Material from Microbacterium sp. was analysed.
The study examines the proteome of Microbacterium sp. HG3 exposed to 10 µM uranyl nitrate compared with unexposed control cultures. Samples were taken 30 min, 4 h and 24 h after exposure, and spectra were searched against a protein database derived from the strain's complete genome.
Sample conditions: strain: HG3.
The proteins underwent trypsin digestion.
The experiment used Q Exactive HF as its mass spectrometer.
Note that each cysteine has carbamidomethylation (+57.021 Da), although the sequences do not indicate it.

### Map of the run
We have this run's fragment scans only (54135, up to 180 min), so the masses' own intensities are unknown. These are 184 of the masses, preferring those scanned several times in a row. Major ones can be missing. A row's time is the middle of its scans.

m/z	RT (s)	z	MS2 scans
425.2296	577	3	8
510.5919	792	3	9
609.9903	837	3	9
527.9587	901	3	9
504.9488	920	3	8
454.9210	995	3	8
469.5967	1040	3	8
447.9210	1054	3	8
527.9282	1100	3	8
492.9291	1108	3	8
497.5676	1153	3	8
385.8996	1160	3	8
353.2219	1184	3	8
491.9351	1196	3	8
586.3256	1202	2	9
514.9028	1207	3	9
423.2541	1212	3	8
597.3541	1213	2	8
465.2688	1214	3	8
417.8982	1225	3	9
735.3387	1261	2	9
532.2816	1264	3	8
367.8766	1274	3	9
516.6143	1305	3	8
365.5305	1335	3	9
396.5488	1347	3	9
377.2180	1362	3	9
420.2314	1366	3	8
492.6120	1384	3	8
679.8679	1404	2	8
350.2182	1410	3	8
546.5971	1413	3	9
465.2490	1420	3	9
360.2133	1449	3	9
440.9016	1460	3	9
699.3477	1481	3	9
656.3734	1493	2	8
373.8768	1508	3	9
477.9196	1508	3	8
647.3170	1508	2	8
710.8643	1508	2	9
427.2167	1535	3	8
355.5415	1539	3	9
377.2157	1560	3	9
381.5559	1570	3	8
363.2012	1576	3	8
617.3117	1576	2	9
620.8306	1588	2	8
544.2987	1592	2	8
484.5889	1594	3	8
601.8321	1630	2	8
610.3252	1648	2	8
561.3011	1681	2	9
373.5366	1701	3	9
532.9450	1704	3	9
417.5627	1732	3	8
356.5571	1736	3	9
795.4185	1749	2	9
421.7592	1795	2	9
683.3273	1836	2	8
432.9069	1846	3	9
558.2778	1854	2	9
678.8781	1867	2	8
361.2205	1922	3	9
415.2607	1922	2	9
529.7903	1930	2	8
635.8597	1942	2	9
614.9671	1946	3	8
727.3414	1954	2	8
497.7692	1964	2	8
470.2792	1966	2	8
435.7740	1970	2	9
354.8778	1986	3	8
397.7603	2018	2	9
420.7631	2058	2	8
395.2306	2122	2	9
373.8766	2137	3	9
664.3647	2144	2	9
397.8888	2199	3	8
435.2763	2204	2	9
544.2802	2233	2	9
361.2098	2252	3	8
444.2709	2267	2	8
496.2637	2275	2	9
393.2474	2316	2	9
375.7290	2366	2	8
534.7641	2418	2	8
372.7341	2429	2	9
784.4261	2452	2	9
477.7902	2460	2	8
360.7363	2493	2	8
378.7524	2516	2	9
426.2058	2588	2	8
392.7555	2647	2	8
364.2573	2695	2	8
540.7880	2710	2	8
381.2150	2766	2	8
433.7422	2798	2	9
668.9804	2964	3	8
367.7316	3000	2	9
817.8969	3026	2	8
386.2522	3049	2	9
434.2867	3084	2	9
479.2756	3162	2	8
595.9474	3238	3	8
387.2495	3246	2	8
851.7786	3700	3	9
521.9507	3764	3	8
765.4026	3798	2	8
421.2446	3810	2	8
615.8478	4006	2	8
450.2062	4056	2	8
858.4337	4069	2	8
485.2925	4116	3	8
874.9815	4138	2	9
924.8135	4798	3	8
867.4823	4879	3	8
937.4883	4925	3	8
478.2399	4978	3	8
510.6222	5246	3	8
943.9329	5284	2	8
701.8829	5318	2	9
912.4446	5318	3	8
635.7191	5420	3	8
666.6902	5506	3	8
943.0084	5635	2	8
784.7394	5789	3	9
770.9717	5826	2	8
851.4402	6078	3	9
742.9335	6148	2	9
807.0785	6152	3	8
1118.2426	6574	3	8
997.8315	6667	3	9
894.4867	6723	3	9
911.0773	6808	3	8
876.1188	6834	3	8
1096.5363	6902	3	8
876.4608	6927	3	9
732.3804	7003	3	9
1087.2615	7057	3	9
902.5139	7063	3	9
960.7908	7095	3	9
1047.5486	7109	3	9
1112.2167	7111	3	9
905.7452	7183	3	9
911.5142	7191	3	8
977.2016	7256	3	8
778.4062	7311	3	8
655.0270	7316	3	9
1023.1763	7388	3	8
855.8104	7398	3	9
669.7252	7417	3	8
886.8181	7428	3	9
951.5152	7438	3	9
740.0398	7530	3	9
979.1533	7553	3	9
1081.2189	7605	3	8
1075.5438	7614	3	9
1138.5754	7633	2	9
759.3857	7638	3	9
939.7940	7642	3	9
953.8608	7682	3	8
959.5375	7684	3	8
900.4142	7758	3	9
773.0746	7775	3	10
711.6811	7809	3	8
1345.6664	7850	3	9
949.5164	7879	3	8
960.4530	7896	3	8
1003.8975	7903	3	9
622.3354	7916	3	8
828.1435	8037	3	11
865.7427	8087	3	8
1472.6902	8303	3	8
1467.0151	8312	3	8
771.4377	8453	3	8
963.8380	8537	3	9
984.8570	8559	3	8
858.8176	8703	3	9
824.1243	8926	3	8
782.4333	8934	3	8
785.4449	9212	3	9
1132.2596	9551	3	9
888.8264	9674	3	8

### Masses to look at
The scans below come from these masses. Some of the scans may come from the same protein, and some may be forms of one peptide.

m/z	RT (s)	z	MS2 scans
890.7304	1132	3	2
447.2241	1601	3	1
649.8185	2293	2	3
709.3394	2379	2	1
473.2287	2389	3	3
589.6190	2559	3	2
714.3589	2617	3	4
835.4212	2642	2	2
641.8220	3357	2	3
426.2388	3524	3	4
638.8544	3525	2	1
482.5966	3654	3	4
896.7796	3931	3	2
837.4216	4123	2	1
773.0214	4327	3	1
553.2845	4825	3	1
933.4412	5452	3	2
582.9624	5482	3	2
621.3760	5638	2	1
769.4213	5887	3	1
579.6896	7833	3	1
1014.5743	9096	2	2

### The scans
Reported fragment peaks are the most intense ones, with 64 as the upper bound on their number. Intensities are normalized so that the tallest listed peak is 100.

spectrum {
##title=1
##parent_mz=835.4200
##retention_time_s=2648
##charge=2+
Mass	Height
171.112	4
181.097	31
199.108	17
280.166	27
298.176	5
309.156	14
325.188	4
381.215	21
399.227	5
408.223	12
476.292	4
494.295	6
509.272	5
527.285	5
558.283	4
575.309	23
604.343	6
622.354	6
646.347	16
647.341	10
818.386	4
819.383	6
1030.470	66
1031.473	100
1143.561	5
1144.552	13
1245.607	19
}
Rank 1: GAPTVTIPDGDAPTETK [probable]
Source protein: Peptidyl-prolyl cis-trans isomerase (PWF71_09945, A0AAJ5SH46, Microbacterium maritypicum)
Peak labels: [(280.166, "int PTV-H2O"), (298.176, "int PTV"), (309.156, "b_4-H2O+"), (399.227, "int PTVT"), (408.223, "b_5-H2O+"), (509.272, "b_6-H2O+"), (527.285, "b_6+"), (558.283, "y_5-NH3+"), (575.309, "y_5+"), (622.354, "b_7-H2O+"), (646.347, "y_6+"), (818.386, "y_8+"), (1030.470, "y_10+"), (1143.561, "y_11+")]

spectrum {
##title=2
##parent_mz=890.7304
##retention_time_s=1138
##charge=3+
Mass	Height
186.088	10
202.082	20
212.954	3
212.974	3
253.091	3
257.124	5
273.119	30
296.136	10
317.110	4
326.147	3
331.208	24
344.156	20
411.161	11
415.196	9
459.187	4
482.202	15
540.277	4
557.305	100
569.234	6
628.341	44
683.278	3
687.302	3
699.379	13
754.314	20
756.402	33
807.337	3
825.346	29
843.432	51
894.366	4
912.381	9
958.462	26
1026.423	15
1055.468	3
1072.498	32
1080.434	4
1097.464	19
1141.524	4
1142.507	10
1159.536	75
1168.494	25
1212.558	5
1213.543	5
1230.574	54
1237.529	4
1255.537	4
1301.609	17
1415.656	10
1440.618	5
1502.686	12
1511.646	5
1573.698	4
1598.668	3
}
Rank 1: TGHDASNAASNAASNAASNDSGAAPEGVR [secure]
Peak labels: [(186.088, "int NA"), (202.082, "int SN"), (253.091, "int HD"), (257.124, "int NAA"), (273.119, "int ASN"), (296.136, "b_3+"), (317.110, "int SND"), (331.208, "y_3+"), (344.156, "int ASNA"), (411.161, "b_4+"), (482.202, "b_5+"), (540.277, "y_5-NH3+"), (557.305, "y_5+"), (569.234, "b_6+"), (628.341, "y_6+"), (683.278, "b_7+"), (699.379, "y_7+"), (754.314, "b_8+"), (756.402, "y_8+"), (807.337, "b_9-H2O+"), (825.346, "b_9+"), (843.432, "y_9+"), (894.366, "b_10-H2O+"), (912.381, "b_10+"), (958.462, "y_10+"), (1026.423, "b_11+"), (1055.468, "y_11-NH3+"), (1072.498, "y_11+"), (1080.434, "b_12-NH3+"), (1097.464, "b_12+"), (1141.524, "y_12-H2O+"), (1142.507, "y_12-NH3+"), (1159.536, "y_12+"), (1168.494, "b_13+"), (1212.558, "y_13-H2O+"), (1213.543, "y_13-NH3+"), (1230.574, "y_13+"), (1237.529, "b_14-H2O+"), (1255.537, "b_14+"), (1301.609, "y_14+"), (1415.656, "y_15+"), (1440.618, "b_16+"), (1502.686, "y_16+"), (1511.646, "b_17+"), (1598.668, "b_18+")]

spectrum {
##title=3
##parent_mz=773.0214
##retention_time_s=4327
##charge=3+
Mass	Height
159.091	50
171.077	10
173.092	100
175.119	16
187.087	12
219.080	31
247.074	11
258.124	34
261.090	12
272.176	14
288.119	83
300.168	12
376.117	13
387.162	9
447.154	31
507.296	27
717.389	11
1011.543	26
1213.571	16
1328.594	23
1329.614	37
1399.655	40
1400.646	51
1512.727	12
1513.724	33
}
Rank 1: TADMEAWLADSDYNQVTMKK [probable]
Peak labels: [(159.091, "imm. W"), (173.092, "b_2+"), (219.080, "int DM-CO"), (247.074, "int DM"), (258.124, "int AW"), (261.090, "int ME"), (288.119, "b_3+"), (376.117, "int DME"), (447.154, "int ADME"), (507.296, "y_4+"), (717.389, "y_6-NH3+"), (1011.543, "y_8+"), (1213.571, "y_10+"), (1328.594, "y_11+"), (1399.655, "y_12+"), (1400.646, "y_12+ M+1"), (1512.727, "y_13+")]

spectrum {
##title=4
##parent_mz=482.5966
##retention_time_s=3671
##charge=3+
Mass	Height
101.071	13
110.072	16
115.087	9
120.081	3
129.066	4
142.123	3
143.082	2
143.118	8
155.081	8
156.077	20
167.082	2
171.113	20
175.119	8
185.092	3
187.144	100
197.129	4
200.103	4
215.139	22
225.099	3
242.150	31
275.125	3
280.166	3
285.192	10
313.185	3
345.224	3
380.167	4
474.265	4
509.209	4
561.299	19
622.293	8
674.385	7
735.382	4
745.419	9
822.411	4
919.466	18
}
Rank 1: TLLGAAPSLLESHH [secure]
Source protein: ABC transporter ATP-binding protein (MLI01_02770, A0A4Y4B3W7, Microbacterium maritypicum)
Peak labels: [(101.071, "int GA-CO"), (110.072, "imm. H"), (115.087, "int AA-CO"), (129.066, "int GA"), (143.082, "int AA"), (143.118, "int LG-CO"), (156.077, "y_1+"), (167.082, "int PS-H2O"), (171.113, "int LG"), (185.092, "int PS"), (187.144, "a_2+"), (197.129, "b_2-H2O+"), (200.103, "int GAA"), (215.139, "b_2+"), (225.099, "int SH"), (242.150, "int LGA"), (275.125, "y_2-H2O+"), (313.185, "int LGAA"), (380.167, "y_3+"), (509.209, "y_4+"), (622.293, "y_5+"), (735.382, "y_6+"), (822.411, "y_7+"), (919.466, "y_8+")]

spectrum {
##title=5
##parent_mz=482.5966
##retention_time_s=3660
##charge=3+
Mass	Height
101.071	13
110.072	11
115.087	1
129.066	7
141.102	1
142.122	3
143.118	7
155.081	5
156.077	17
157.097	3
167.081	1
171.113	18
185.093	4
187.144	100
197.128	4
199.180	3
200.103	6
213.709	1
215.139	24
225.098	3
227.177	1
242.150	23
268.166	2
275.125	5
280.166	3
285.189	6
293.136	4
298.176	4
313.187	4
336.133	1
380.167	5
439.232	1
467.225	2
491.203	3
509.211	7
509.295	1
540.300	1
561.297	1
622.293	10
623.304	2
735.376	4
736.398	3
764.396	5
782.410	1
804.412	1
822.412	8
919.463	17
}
The same precursor as scan 4 and at about the same time. Shared peaks include scan 4's b_2+, y_1+, y_3+, y_4+, y_5+, y_6+, y_7+ and y_8+.
Rank 1: TLLGAAPSLLESHH [secure]
Source protein: ABC transporter ATP-binding protein (MLI01_02770, A0A4Y4B3W7, Microbacterium maritypicum)
Peak labels: [(101.071, "int GA-CO"), (110.072, "imm. H"), (129.066, "int GA"), (143.118, "int LG-CO"), (156.077, "y_1+"), (157.097, "int PS-CO"), (167.081, "int PS-H2O"), (171.113, "int LG"), (185.093, "int PS"), (187.144, "a_2+"), (197.128, "b_2-H2O+"), (199.180, "int LL-CO"), (200.103, "int GAA"), (215.139, "b_2+"), (225.098, "int SH"), (227.177, "int LL"), (242.150, "int LGA"), (275.125, "y_2-H2O+"), (280.166, "int PSL-H2O"), (293.136, "y_2+"), (298.176, "int PSL"), (313.187, "int LGAA"), (380.167, "y_3+"), (467.225, "int LESH"), (491.203, "y_4-H2O+"), (509.211, "y_4+"), (540.300, "int PSLLE"), (622.293, "y_5+"), (735.376, "y_6+"), (822.412, "y_7+"), (919.463, "y_8+")]

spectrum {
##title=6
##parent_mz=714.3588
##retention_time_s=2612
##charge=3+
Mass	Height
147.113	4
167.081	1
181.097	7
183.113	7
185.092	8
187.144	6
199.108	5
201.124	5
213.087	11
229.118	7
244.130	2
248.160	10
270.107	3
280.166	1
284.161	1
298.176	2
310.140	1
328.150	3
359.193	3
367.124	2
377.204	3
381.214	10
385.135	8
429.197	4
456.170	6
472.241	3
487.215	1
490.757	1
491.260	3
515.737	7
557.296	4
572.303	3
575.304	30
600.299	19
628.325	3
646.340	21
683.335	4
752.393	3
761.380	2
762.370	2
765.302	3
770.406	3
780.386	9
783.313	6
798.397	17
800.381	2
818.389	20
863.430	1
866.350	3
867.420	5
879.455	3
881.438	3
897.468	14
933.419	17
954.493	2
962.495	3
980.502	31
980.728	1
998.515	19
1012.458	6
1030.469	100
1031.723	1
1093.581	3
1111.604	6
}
Compared with scan 1, the neutral mass is about 471.23 Da heavier. Shared peaks include that scan's y_5+, y_6+, y_8+ and y_10+. Moved by the same mass: scan 1's b_6+ to 998.515 (b_10+ here).
Rank 1: LDDKGAPTVTIPDGDAPTETK [secure]
Source protein: Peptidyl-prolyl cis-trans isomerase (PWF71_09945, A0AAJ5SH46, Microbacterium maritypicum)
Peak labels: [(147.113, "y_1+"), (181.097, "int PT-H2O"), (185.092, "int PD-CO"), (199.108, "int PT"), (201.124, "a_2+"), (213.087, "int PD"), (229.118, "b_2+"), (244.130, "int DK"), (248.160, "y_2+"), (270.107, "int PDG"), (280.166, "int PTV-H2O"), (298.176, "int PTV"), (310.140, "int PTE-H2O"), (328.150, "int PTE"), (359.193, "y_3-H2O+"), (377.204, "y_3+"), (385.135, "int PDGD"), (429.197, "int PTET"), (456.170, "int PDGDA"), (472.241, "b_4+"), (490.757, "b_10-H2O++"), (515.737, "y_10++"), (557.296, "y_5-H2O+"), (572.303, "a_6+"), (575.304, "y_5+"), (600.299, "b_6+"), (628.325, "y_6-H2O+"), (646.340, "y_6+"), (770.406, "a_8+"), (780.386, "b_8-H2O+"), (798.397, "b_8+"), (800.381, "y_8-H2O+"), (818.389, "y_8+"), (879.455, "b_9-H2O+"), (897.468, "b_9+"), (933.419, "y_9+"), (980.502, "b_10-H2O+"), (998.515, "b_10+"), (1012.458, "y_10-H2O+"), (1030.469, "y_10+"), (1093.581, "b_11-H2O+"), (1111.604, "b_11+")]

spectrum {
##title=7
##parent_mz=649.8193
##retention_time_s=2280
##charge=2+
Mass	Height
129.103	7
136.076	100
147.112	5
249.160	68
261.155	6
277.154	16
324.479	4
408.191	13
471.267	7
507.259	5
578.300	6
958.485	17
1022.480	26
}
Rank 1: YLSDEIAVM(+15.99)NK [secure]
Source protein: ABC transporter ATP-binding protein (MLI01_02770, A0A4Y4B3W7, Microbacterium maritypicum)
Peak labels: [(129.103, "y_1-H2O+"), (136.076, "imm. Y"), (147.112, "y_1+"), (249.160, "a_2+"), (261.155, "y_2+"), (277.154, "b_2+"), (408.191, "y_3+"), (507.259, "y_4+"), (578.300, "y_5+"), (958.485, "y_9-CH4SO+"), (1022.480, "y_9+")]

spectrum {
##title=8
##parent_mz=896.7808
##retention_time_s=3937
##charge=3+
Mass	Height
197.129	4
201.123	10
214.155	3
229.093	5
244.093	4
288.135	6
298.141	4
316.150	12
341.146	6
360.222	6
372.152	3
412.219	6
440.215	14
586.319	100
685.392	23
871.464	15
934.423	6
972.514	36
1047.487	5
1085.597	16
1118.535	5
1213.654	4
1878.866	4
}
Rank 1: VTDIKDDM(+15.99)LANNEQITWVPENVK [secure]
Peak labels: [(197.129, "int VP"), (201.123, "b_2+"), (229.093, "int NN"), (244.093, "int NE"), (288.135, "int TW"), (298.141, "b_3-H2O+"), (316.150, "b_3+"), (341.146, "int PEN"), (360.222, "y_3+"), (372.152, "int NEQ"), (440.215, "int VPEN"), (586.319, "y_5+"), (685.392, "y_6+"), (871.464, "y_7+"), (934.423, "b_8+"), (972.514, "y_8+"), (1085.597, "y_9+"), (1118.535, "b_10+"), (1213.654, "y_10+")]

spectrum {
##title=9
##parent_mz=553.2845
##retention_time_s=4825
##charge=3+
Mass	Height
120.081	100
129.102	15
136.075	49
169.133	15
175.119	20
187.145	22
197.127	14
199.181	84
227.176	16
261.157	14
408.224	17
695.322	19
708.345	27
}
Rank 1: ILFGGYDAIYHFGGK [probable]
Peak labels: [(120.081, "imm. F"), (129.102, "y_1-H2O+"), (136.075, "imm. Y"), (199.181, "a_2+"), (227.176, "b_2+"), (261.157, "y_3+"), (408.224, "y_4+"), (708.345, "y_6+")]

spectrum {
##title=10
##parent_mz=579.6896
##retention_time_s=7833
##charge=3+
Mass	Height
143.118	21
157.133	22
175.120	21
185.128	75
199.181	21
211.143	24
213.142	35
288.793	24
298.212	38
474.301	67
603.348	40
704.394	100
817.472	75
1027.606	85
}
Rank 1: LALLGLEPLLTELSVR [secure]
Peak labels: [(157.133, "a_2+"), (175.120, "y_1+"), (185.128, "b_2+"), (211.143, "int PL"), (298.212, "b_3+"), (474.301, "y_4+"), (603.348, "y_5+"), (704.394, "y_6+"), (817.472, "y_7+"), (1027.606, "y_9+")]

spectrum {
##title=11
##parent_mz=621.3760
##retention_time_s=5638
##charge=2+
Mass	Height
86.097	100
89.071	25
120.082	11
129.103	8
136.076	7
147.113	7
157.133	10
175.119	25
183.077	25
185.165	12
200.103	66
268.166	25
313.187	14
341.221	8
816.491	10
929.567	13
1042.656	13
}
Rank 1: AQILNLLTDLK [probable]
Source protein: ABC transporter ATP-binding protein (MLI01_02770, A0A4Y4B3W7, Microbacterium maritypicum)
Peak labels: [(86.097, "imm. L/I"), (129.103, "y_1-H2O+"), (147.113, "y_1+"), (183.077, "b_2-NH3+"), (200.103, "b_2+"), (313.187, "b_3+"), (341.221, "int ILN"), (816.491, "y_7+"), (929.567, "y_8+"), (1042.656, "y_9+")]

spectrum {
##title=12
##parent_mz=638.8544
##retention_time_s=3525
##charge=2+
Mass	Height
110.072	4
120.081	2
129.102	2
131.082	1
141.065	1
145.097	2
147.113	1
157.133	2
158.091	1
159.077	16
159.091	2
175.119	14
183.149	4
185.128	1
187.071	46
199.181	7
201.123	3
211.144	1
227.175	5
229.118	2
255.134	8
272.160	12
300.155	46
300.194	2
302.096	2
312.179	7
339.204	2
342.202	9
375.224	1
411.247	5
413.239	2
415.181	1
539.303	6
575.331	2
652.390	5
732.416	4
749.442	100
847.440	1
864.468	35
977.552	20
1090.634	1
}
Rank 1: DALLDPLQVHR [secure]
Source protein: ABC transporter ATP-binding protein (MLI01_02770, A0A4Y4B3W7, Microbacterium maritypicum)
Peak labels: [(110.072, "imm. H"), (157.133, "int AL-CO"), (158.091, "y_1-NH3+"), (159.077, "a_2+"), (175.119, "y_1+"), (183.149, "int PL-CO"), (185.128, "int AL"), (187.071, "b_2+"), (199.181, "int LL-CO"), (201.123, "int LD-CO"), (211.144, "int PL"), (227.175, "int LL"), (229.118, "int LD"), (272.160, "a_3+"), (300.155, "b_3+"), (312.179, "y_2+"), (339.204, "int PLQ"), (342.202, "int LLD"), (375.224, "y_6++"), (411.247, "y_3+"), (413.239, "b_4+"), (539.303, "y_4+"), (575.331, "int PLQVH"), (652.390, "y_5+"), (732.416, "y_6-NH3+"), (749.442, "y_6+"), (847.440, "y_7-NH3+"), (864.468, "y_7+"), (977.552, "y_8+"), (1090.634, "y_9+")]

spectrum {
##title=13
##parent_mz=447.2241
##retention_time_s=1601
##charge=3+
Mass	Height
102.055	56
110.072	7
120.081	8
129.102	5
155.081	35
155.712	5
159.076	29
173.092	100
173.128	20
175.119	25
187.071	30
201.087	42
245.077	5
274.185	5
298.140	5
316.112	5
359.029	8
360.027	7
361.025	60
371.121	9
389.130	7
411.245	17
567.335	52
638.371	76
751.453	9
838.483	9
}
Rank 1: AEDADSIAGVHVR [secure]
Peak labels: [(102.055, "imm. E"), (110.072, "imm. H"), (159.076, "int DA-CO"), (173.092, "a_2+"), (175.119, "y_1+"), (187.071, "int DA"), (201.087, "b_2+"), (245.077, "int ED"), (274.185, "y_2+"), (316.112, "b_3+"), (389.130, "int DADS"), (411.245, "y_3+"), (567.335, "y_5+"), (638.371, "y_6+"), (751.453, "y_7+"), (838.483, "y_8+")]

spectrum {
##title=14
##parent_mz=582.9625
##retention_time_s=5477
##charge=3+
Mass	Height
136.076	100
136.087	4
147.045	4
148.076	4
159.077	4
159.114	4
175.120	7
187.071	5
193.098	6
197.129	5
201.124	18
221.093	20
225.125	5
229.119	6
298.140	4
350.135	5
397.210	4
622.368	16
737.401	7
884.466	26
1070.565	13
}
Rank 1: YGEVDLSVFDAFTKR [secure]
Source protein: Sodium:proton antiporter (NMQ05_15720, A0ACD4B587, Microbacterium maritypicum)
Peak labels: [(136.076, "imm. Y"), (159.077, "int GE-CO"), (175.120, "y_1+"), (187.071, "int GE"), (193.098, "a_2+"), (201.124, "int LS"), (221.093, "b_2+"), (229.119, "int EV"), (350.135, "b_3+"), (622.368, "y_5+"), (737.401, "y_6+"), (884.466, "y_7+"), (1070.565, "y_9+")]

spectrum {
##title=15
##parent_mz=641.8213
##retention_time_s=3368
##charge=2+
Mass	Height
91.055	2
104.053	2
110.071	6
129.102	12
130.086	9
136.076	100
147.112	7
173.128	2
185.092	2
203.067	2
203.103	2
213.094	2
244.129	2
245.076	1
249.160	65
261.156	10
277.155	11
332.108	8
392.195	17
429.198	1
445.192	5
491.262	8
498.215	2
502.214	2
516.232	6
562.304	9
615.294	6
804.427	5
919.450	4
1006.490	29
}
Relative to scan 7, this peptide measures about 16.00 Da lighter. The peaks in common include scan 7's b_2+, y_1+ and y_2+. Shifted by that mass: scan 7's y_3+ to 392.195, y_4+ to 491.262, y_5+ to 562.304, y_9+ to 1006.490.
Rank 1: YLSDEIAVMNK [secure]
Source protein: ABC transporter ATP-binding protein (MLI01_02770, A0A4Y4B3W7, Microbacterium maritypicum)
Peak labels: [(104.053, "imm. M"), (129.102, "y_1-H2O+"), (130.086, "y_1-NH3+"), (136.076, "imm. Y"), (147.112, "y_1+"), (203.067, "int SD"), (244.129, "y_2-NH3+"), (245.076, "int DE"), (249.160, "a_2+"), (261.156, "y_2+"), (277.155, "b_2+"), (332.108, "int SDE"), (392.195, "y_3+"), (429.198, "int DEIA"), (445.192, "int LSDE"), (491.262, "y_4+"), (562.304, "y_5+"), (804.427, "y_7+"), (919.450, "y_8+"), (1006.490, "y_9+")]

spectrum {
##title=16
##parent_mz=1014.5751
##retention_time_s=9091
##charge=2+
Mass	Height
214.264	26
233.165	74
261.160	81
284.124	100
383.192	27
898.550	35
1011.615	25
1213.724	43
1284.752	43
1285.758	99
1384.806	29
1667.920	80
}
Rank 1: FITPDAVATTILTALDLPR [probable]
Peak labels: [(233.165, "a_2+"), (261.160, "b_2+"), (284.124, "int PDA"), (383.192, "int PDAV"), (898.550, "y_8+"), (1011.615, "y_9+"), (1213.724, "y_11+"), (1284.752, "y_12+")]

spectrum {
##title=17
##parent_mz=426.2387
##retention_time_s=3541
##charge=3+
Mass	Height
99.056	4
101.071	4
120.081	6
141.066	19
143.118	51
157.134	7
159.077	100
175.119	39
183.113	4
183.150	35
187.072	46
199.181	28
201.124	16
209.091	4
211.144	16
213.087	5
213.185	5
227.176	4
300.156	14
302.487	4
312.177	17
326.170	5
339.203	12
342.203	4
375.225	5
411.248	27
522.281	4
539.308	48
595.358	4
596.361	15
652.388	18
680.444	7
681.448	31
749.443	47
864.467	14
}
The same neutral mass as scan 12, at another charge and at about the same time. Recurring here: that scan's y_1+, y_2+, y_3+, y_4+, y_5+, y_6+, y_6++ and y_7+.
Rank 1: DALLDPLQVHR [secure]
Source protein: ABC transporter ATP-binding protein (MLI01_02770, A0A4Y4B3W7, Microbacterium maritypicum)
Peak labels: [(101.071, "imm. Q"), (159.077, "a_2+"), (175.119, "y_1+"), (183.150, "int PL-CO"), (187.072, "b_2+"), (199.181, "int LL-CO"), (211.144, "int PL"), (213.087, "int DP"), (227.176, "int LL"), (300.156, "b_3+"), (312.177, "y_2+"), (326.170, "int LDP"), (339.203, "int PLQ"), (342.203, "int LLD"), (375.225, "y_6++"), (411.248, "y_3+"), (522.281, "y_4-NH3+"), (539.308, "y_4+"), (652.388, "y_5+"), (749.443, "y_6+"), (864.467, "y_7+")]

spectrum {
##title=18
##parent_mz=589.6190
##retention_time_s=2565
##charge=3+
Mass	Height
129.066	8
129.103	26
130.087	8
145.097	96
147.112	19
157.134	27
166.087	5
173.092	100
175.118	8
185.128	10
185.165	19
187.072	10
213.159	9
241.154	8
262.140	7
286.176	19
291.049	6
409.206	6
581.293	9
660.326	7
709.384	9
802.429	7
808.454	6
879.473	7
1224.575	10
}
Rank 1: TALAGEDDDAVKTAFDK [favoured] / TALAGDDDEAVKTAFDK [outside chance]
The evidence is split between these peptides.
Peak labels for the first candidate: [(129.066, "int AG"), (129.103, "y_1-H2O+"), (130.087, "y_1-NH3+"), (145.097, "a_2+"), (147.112, "y_1+"), (157.134, "int AL-CO"), (173.092, "b_2+"), (185.128, "int AL"), (187.072, "int GE"), (262.140, "y_2+"), (286.176, "b_3+"), (409.206, "y_3+"), (581.293, "y_5+"), (709.384, "y_6+"), (808.454, "y_7+"), (1224.575, "y_11+")]

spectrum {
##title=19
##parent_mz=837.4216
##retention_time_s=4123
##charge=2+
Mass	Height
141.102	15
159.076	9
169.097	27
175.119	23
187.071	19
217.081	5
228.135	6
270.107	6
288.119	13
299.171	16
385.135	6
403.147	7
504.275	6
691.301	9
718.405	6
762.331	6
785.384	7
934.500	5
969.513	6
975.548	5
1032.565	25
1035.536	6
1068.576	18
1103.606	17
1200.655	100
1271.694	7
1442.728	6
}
Rank 1: DATDAPAGSGLTITLDR [secure]
Peak labels: [(141.102, "int AP-CO"), (159.076, "a_2+"), (169.097, "int AP"), (175.119, "y_1+"), (187.071, "b_2+"), (217.081, "int TD"), (270.107, "b_3-H2O+"), (288.119, "b_3+"), (385.135, "b_4-H2O+"), (403.147, "b_4+"), (504.275, "y_4+"), (718.405, "y_6+"), (975.548, "y_9+"), (1032.565, "y_10+"), (1103.606, "y_11+"), (1200.655, "y_12+"), (1271.694, "y_13+")]

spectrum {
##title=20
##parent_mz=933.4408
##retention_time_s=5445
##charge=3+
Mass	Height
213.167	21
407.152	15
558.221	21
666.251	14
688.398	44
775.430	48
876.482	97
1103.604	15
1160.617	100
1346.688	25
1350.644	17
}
Rank 1: QYDCVLQTGGSDQWGNLTSGTELIR [probable]
Peak labels: [(407.152, "b_3+"), (666.251, "b_5+"), (688.398, "y_6+"), (775.430, "y_7+"), (876.482, "y_8+"), (1103.604, "y_10+"), (1160.617, "y_11+"), (1346.688, "y_12+")]

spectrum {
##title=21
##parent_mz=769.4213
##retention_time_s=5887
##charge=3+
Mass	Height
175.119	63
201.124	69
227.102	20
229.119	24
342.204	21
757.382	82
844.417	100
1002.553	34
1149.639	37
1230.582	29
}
Rank 1: DLLVEHPVVFLTVSPEAVADR [probable]
Peak labels: [(175.119, "y_1+"), (201.124, "a_2+"), (227.102, "int PE"), (229.119, "b_2+"), (342.204, "b_3+"), (757.382, "y_7+"), (844.417, "y_8+"), (1002.553, "b_9+"), (1149.639, "b_10+")]

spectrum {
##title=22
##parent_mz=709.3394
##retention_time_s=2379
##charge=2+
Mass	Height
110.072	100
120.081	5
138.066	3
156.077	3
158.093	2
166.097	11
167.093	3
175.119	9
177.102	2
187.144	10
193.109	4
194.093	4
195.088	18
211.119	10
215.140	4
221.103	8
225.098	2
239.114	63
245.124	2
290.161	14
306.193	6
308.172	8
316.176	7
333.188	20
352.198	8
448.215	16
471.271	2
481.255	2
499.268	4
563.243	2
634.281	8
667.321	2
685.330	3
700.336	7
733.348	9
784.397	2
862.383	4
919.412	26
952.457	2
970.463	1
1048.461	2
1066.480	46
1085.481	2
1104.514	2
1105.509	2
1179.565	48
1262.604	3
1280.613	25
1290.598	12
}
Rank 1: HTIFGEVADDASR [secure]
Peak labels: [(110.072, "imm. H"), (120.081, "imm. F"), (158.093, "y_1-NH3+"), (175.119, "y_1+"), (187.144, "int TI-CO"), (211.119, "a_2+"), (215.140, "int TI"), (221.103, "b_2-H2O+"), (239.114, "b_2+"), (245.124, "y_2-NH3+"), (333.188, "y_3+"), (352.198, "b_3+"), (448.215, "y_4+"), (471.271, "a_4+"), (481.255, "b_4-H2O+"), (499.268, "b_4+"), (563.243, "y_5+"), (634.281, "y_6+"), (667.321, "b_6-H2O+"), (685.330, "b_6+"), (700.336, "p-H2O++"), (733.348, "y_7+"), (784.397, "b_7+"), (862.383, "y_8+"), (919.412, "y_9+"), (952.457, "b_9-H2O+"), (970.463, "b_9+"), (1048.461, "y_10-H2O+"), (1066.480, "y_10+"), (1085.481, "b_10+"), (1179.565, "y_11+"), (1262.604, "y_12-H2O+"), (1280.613, "y_12+")]

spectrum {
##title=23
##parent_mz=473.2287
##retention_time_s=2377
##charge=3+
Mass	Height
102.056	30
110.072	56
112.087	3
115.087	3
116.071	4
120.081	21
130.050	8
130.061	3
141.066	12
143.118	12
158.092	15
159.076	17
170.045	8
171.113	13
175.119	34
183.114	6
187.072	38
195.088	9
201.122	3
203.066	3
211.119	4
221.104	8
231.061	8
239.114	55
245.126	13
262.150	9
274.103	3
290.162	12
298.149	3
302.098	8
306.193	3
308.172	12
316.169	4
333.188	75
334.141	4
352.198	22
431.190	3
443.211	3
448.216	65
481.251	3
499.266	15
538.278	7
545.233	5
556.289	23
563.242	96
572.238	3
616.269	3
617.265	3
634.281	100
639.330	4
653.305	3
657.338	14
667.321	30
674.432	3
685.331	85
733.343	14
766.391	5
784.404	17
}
Same neutral mass as scan 22, at another charge and at about the same time. The peaks in common include scan 22's b_6+, b_7+, y_1+, y_3+, y_4+, y_5+, y_6+ and y_7+.
Rank 1: HTIFGEVADDASR [secure]
Peak labels: [(102.056, "imm. E"), (110.072, "imm. H"), (112.087, "imm. R-NH3"), (120.081, "imm. F"), (141.066, "int AS-H2O"), (143.118, "int VA-CO"), (158.092, "y_1-NH3+"), (159.076, "int AS"), (171.113, "int VA"), (175.119, "y_1+"), (187.072, "int GE"), (203.066, "int DD-CO"), (211.119, "a_2+"), (221.104, "b_2-H2O+"), (231.061, "int DD"), (239.114, "b_2+"), (245.126, "y_2-NH3+"), (262.150, "y_2+"), (274.103, "int DAS"), (302.098, "int ADD"), (333.188, "y_3+"), (334.141, "int FGE"), (352.198, "b_3+"), (431.190, "y_4-NH3+"), (448.216, "y_4+"), (481.251, "b_4-H2O+"), (499.266, "b_4+"), (538.278, "b_5-H2O+"), (545.233, "y_5-H2O+"), (556.289, "b_5+"), (563.242, "y_5+"), (616.269, "y_6-H2O+"), (634.281, "y_6+"), (657.338, "a_6+"), (667.321, "b_6-H2O+"), (685.331, "b_6+"), (733.343, "y_7+"), (766.391, "b_7-H2O+"), (784.404, "b_7+")]

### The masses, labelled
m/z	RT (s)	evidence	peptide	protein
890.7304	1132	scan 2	TGHDASNAASNAASNAASNDSGAAPEGVR	-
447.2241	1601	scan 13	AEDADSIAGVHVR	-
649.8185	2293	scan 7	YLSDEIAVM(+15.99)NK	ABC transporter ATP-binding protein (A0A4Y4B3W7)
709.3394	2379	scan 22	HTIFGEVADDASR	-
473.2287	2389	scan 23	HTIFGEVADDASR	-
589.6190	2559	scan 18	TALAGEDDDAVKTAFDK (uncertain)	-
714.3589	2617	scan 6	LDDKGAPTVTIPDGDAPTETK	Peptidyl-prolyl cis-trans isomerase (A0AAJ5SH46)
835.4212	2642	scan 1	GAPTVTIPDGDAPTETK	Peptidyl-prolyl cis-trans isomerase (A0AAJ5SH46)
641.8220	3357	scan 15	YLSDEIAVMNK	ABC transporter ATP-binding protein (A0A4Y4B3W7)
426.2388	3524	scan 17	DALLDPLQVHR	ABC transporter ATP-binding protein (A0A4Y4B3W7)
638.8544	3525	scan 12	DALLDPLQVHR	ABC transporter ATP-binding protein (A0A4Y4B3W7)
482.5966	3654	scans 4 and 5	TLLGAAPSLLESHH	ABC transporter ATP-binding protein (A0A4Y4B3W7)
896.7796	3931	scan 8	VTDIKDDM(+15.99)LANNEQITWVPENVK	-
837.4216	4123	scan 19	DATDAPAGSGLTITLDR	-
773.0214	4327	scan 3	TADMEAWLADSDYNQVTMKK	-
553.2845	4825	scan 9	ILFGGYDAIYHFGGK	-
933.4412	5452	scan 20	QYDCVLQTGGSDQWGNLTSGTELIR	-
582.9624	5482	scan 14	YGEVDLSVFDAFTKR	Sodium:proton antiporter (A0ACD4B587)
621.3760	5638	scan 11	AQILNLLTDLK	ABC transporter ATP-binding protein (A0A4Y4B3W7)
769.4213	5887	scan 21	DLLVEHPVVFLTVSPEAVADR	-
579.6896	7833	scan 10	LALLGLEPLLTELSVR	-
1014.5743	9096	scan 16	FITPDAVATTILTALDLPR	-

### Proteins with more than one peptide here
- Scans 1 and 6: 2 peptides of Peptidyl-prolyl cis-trans isomerase (PWF71_09945, A0AAJ5SH46, Microbacterium maritypicum). These scans cover residues 193-213 of its 320 residues.
- Scans 4, 5, 7, 11, 12, 15 and 17: 4 peptides of ABC transporter ATP-binding protein (MLI01_02770, A0A4Y4B3W7, Microbacterium maritypicum). These scans cover residues 113-123, 191-201, 220-230 and 253-266 of its 266 residues.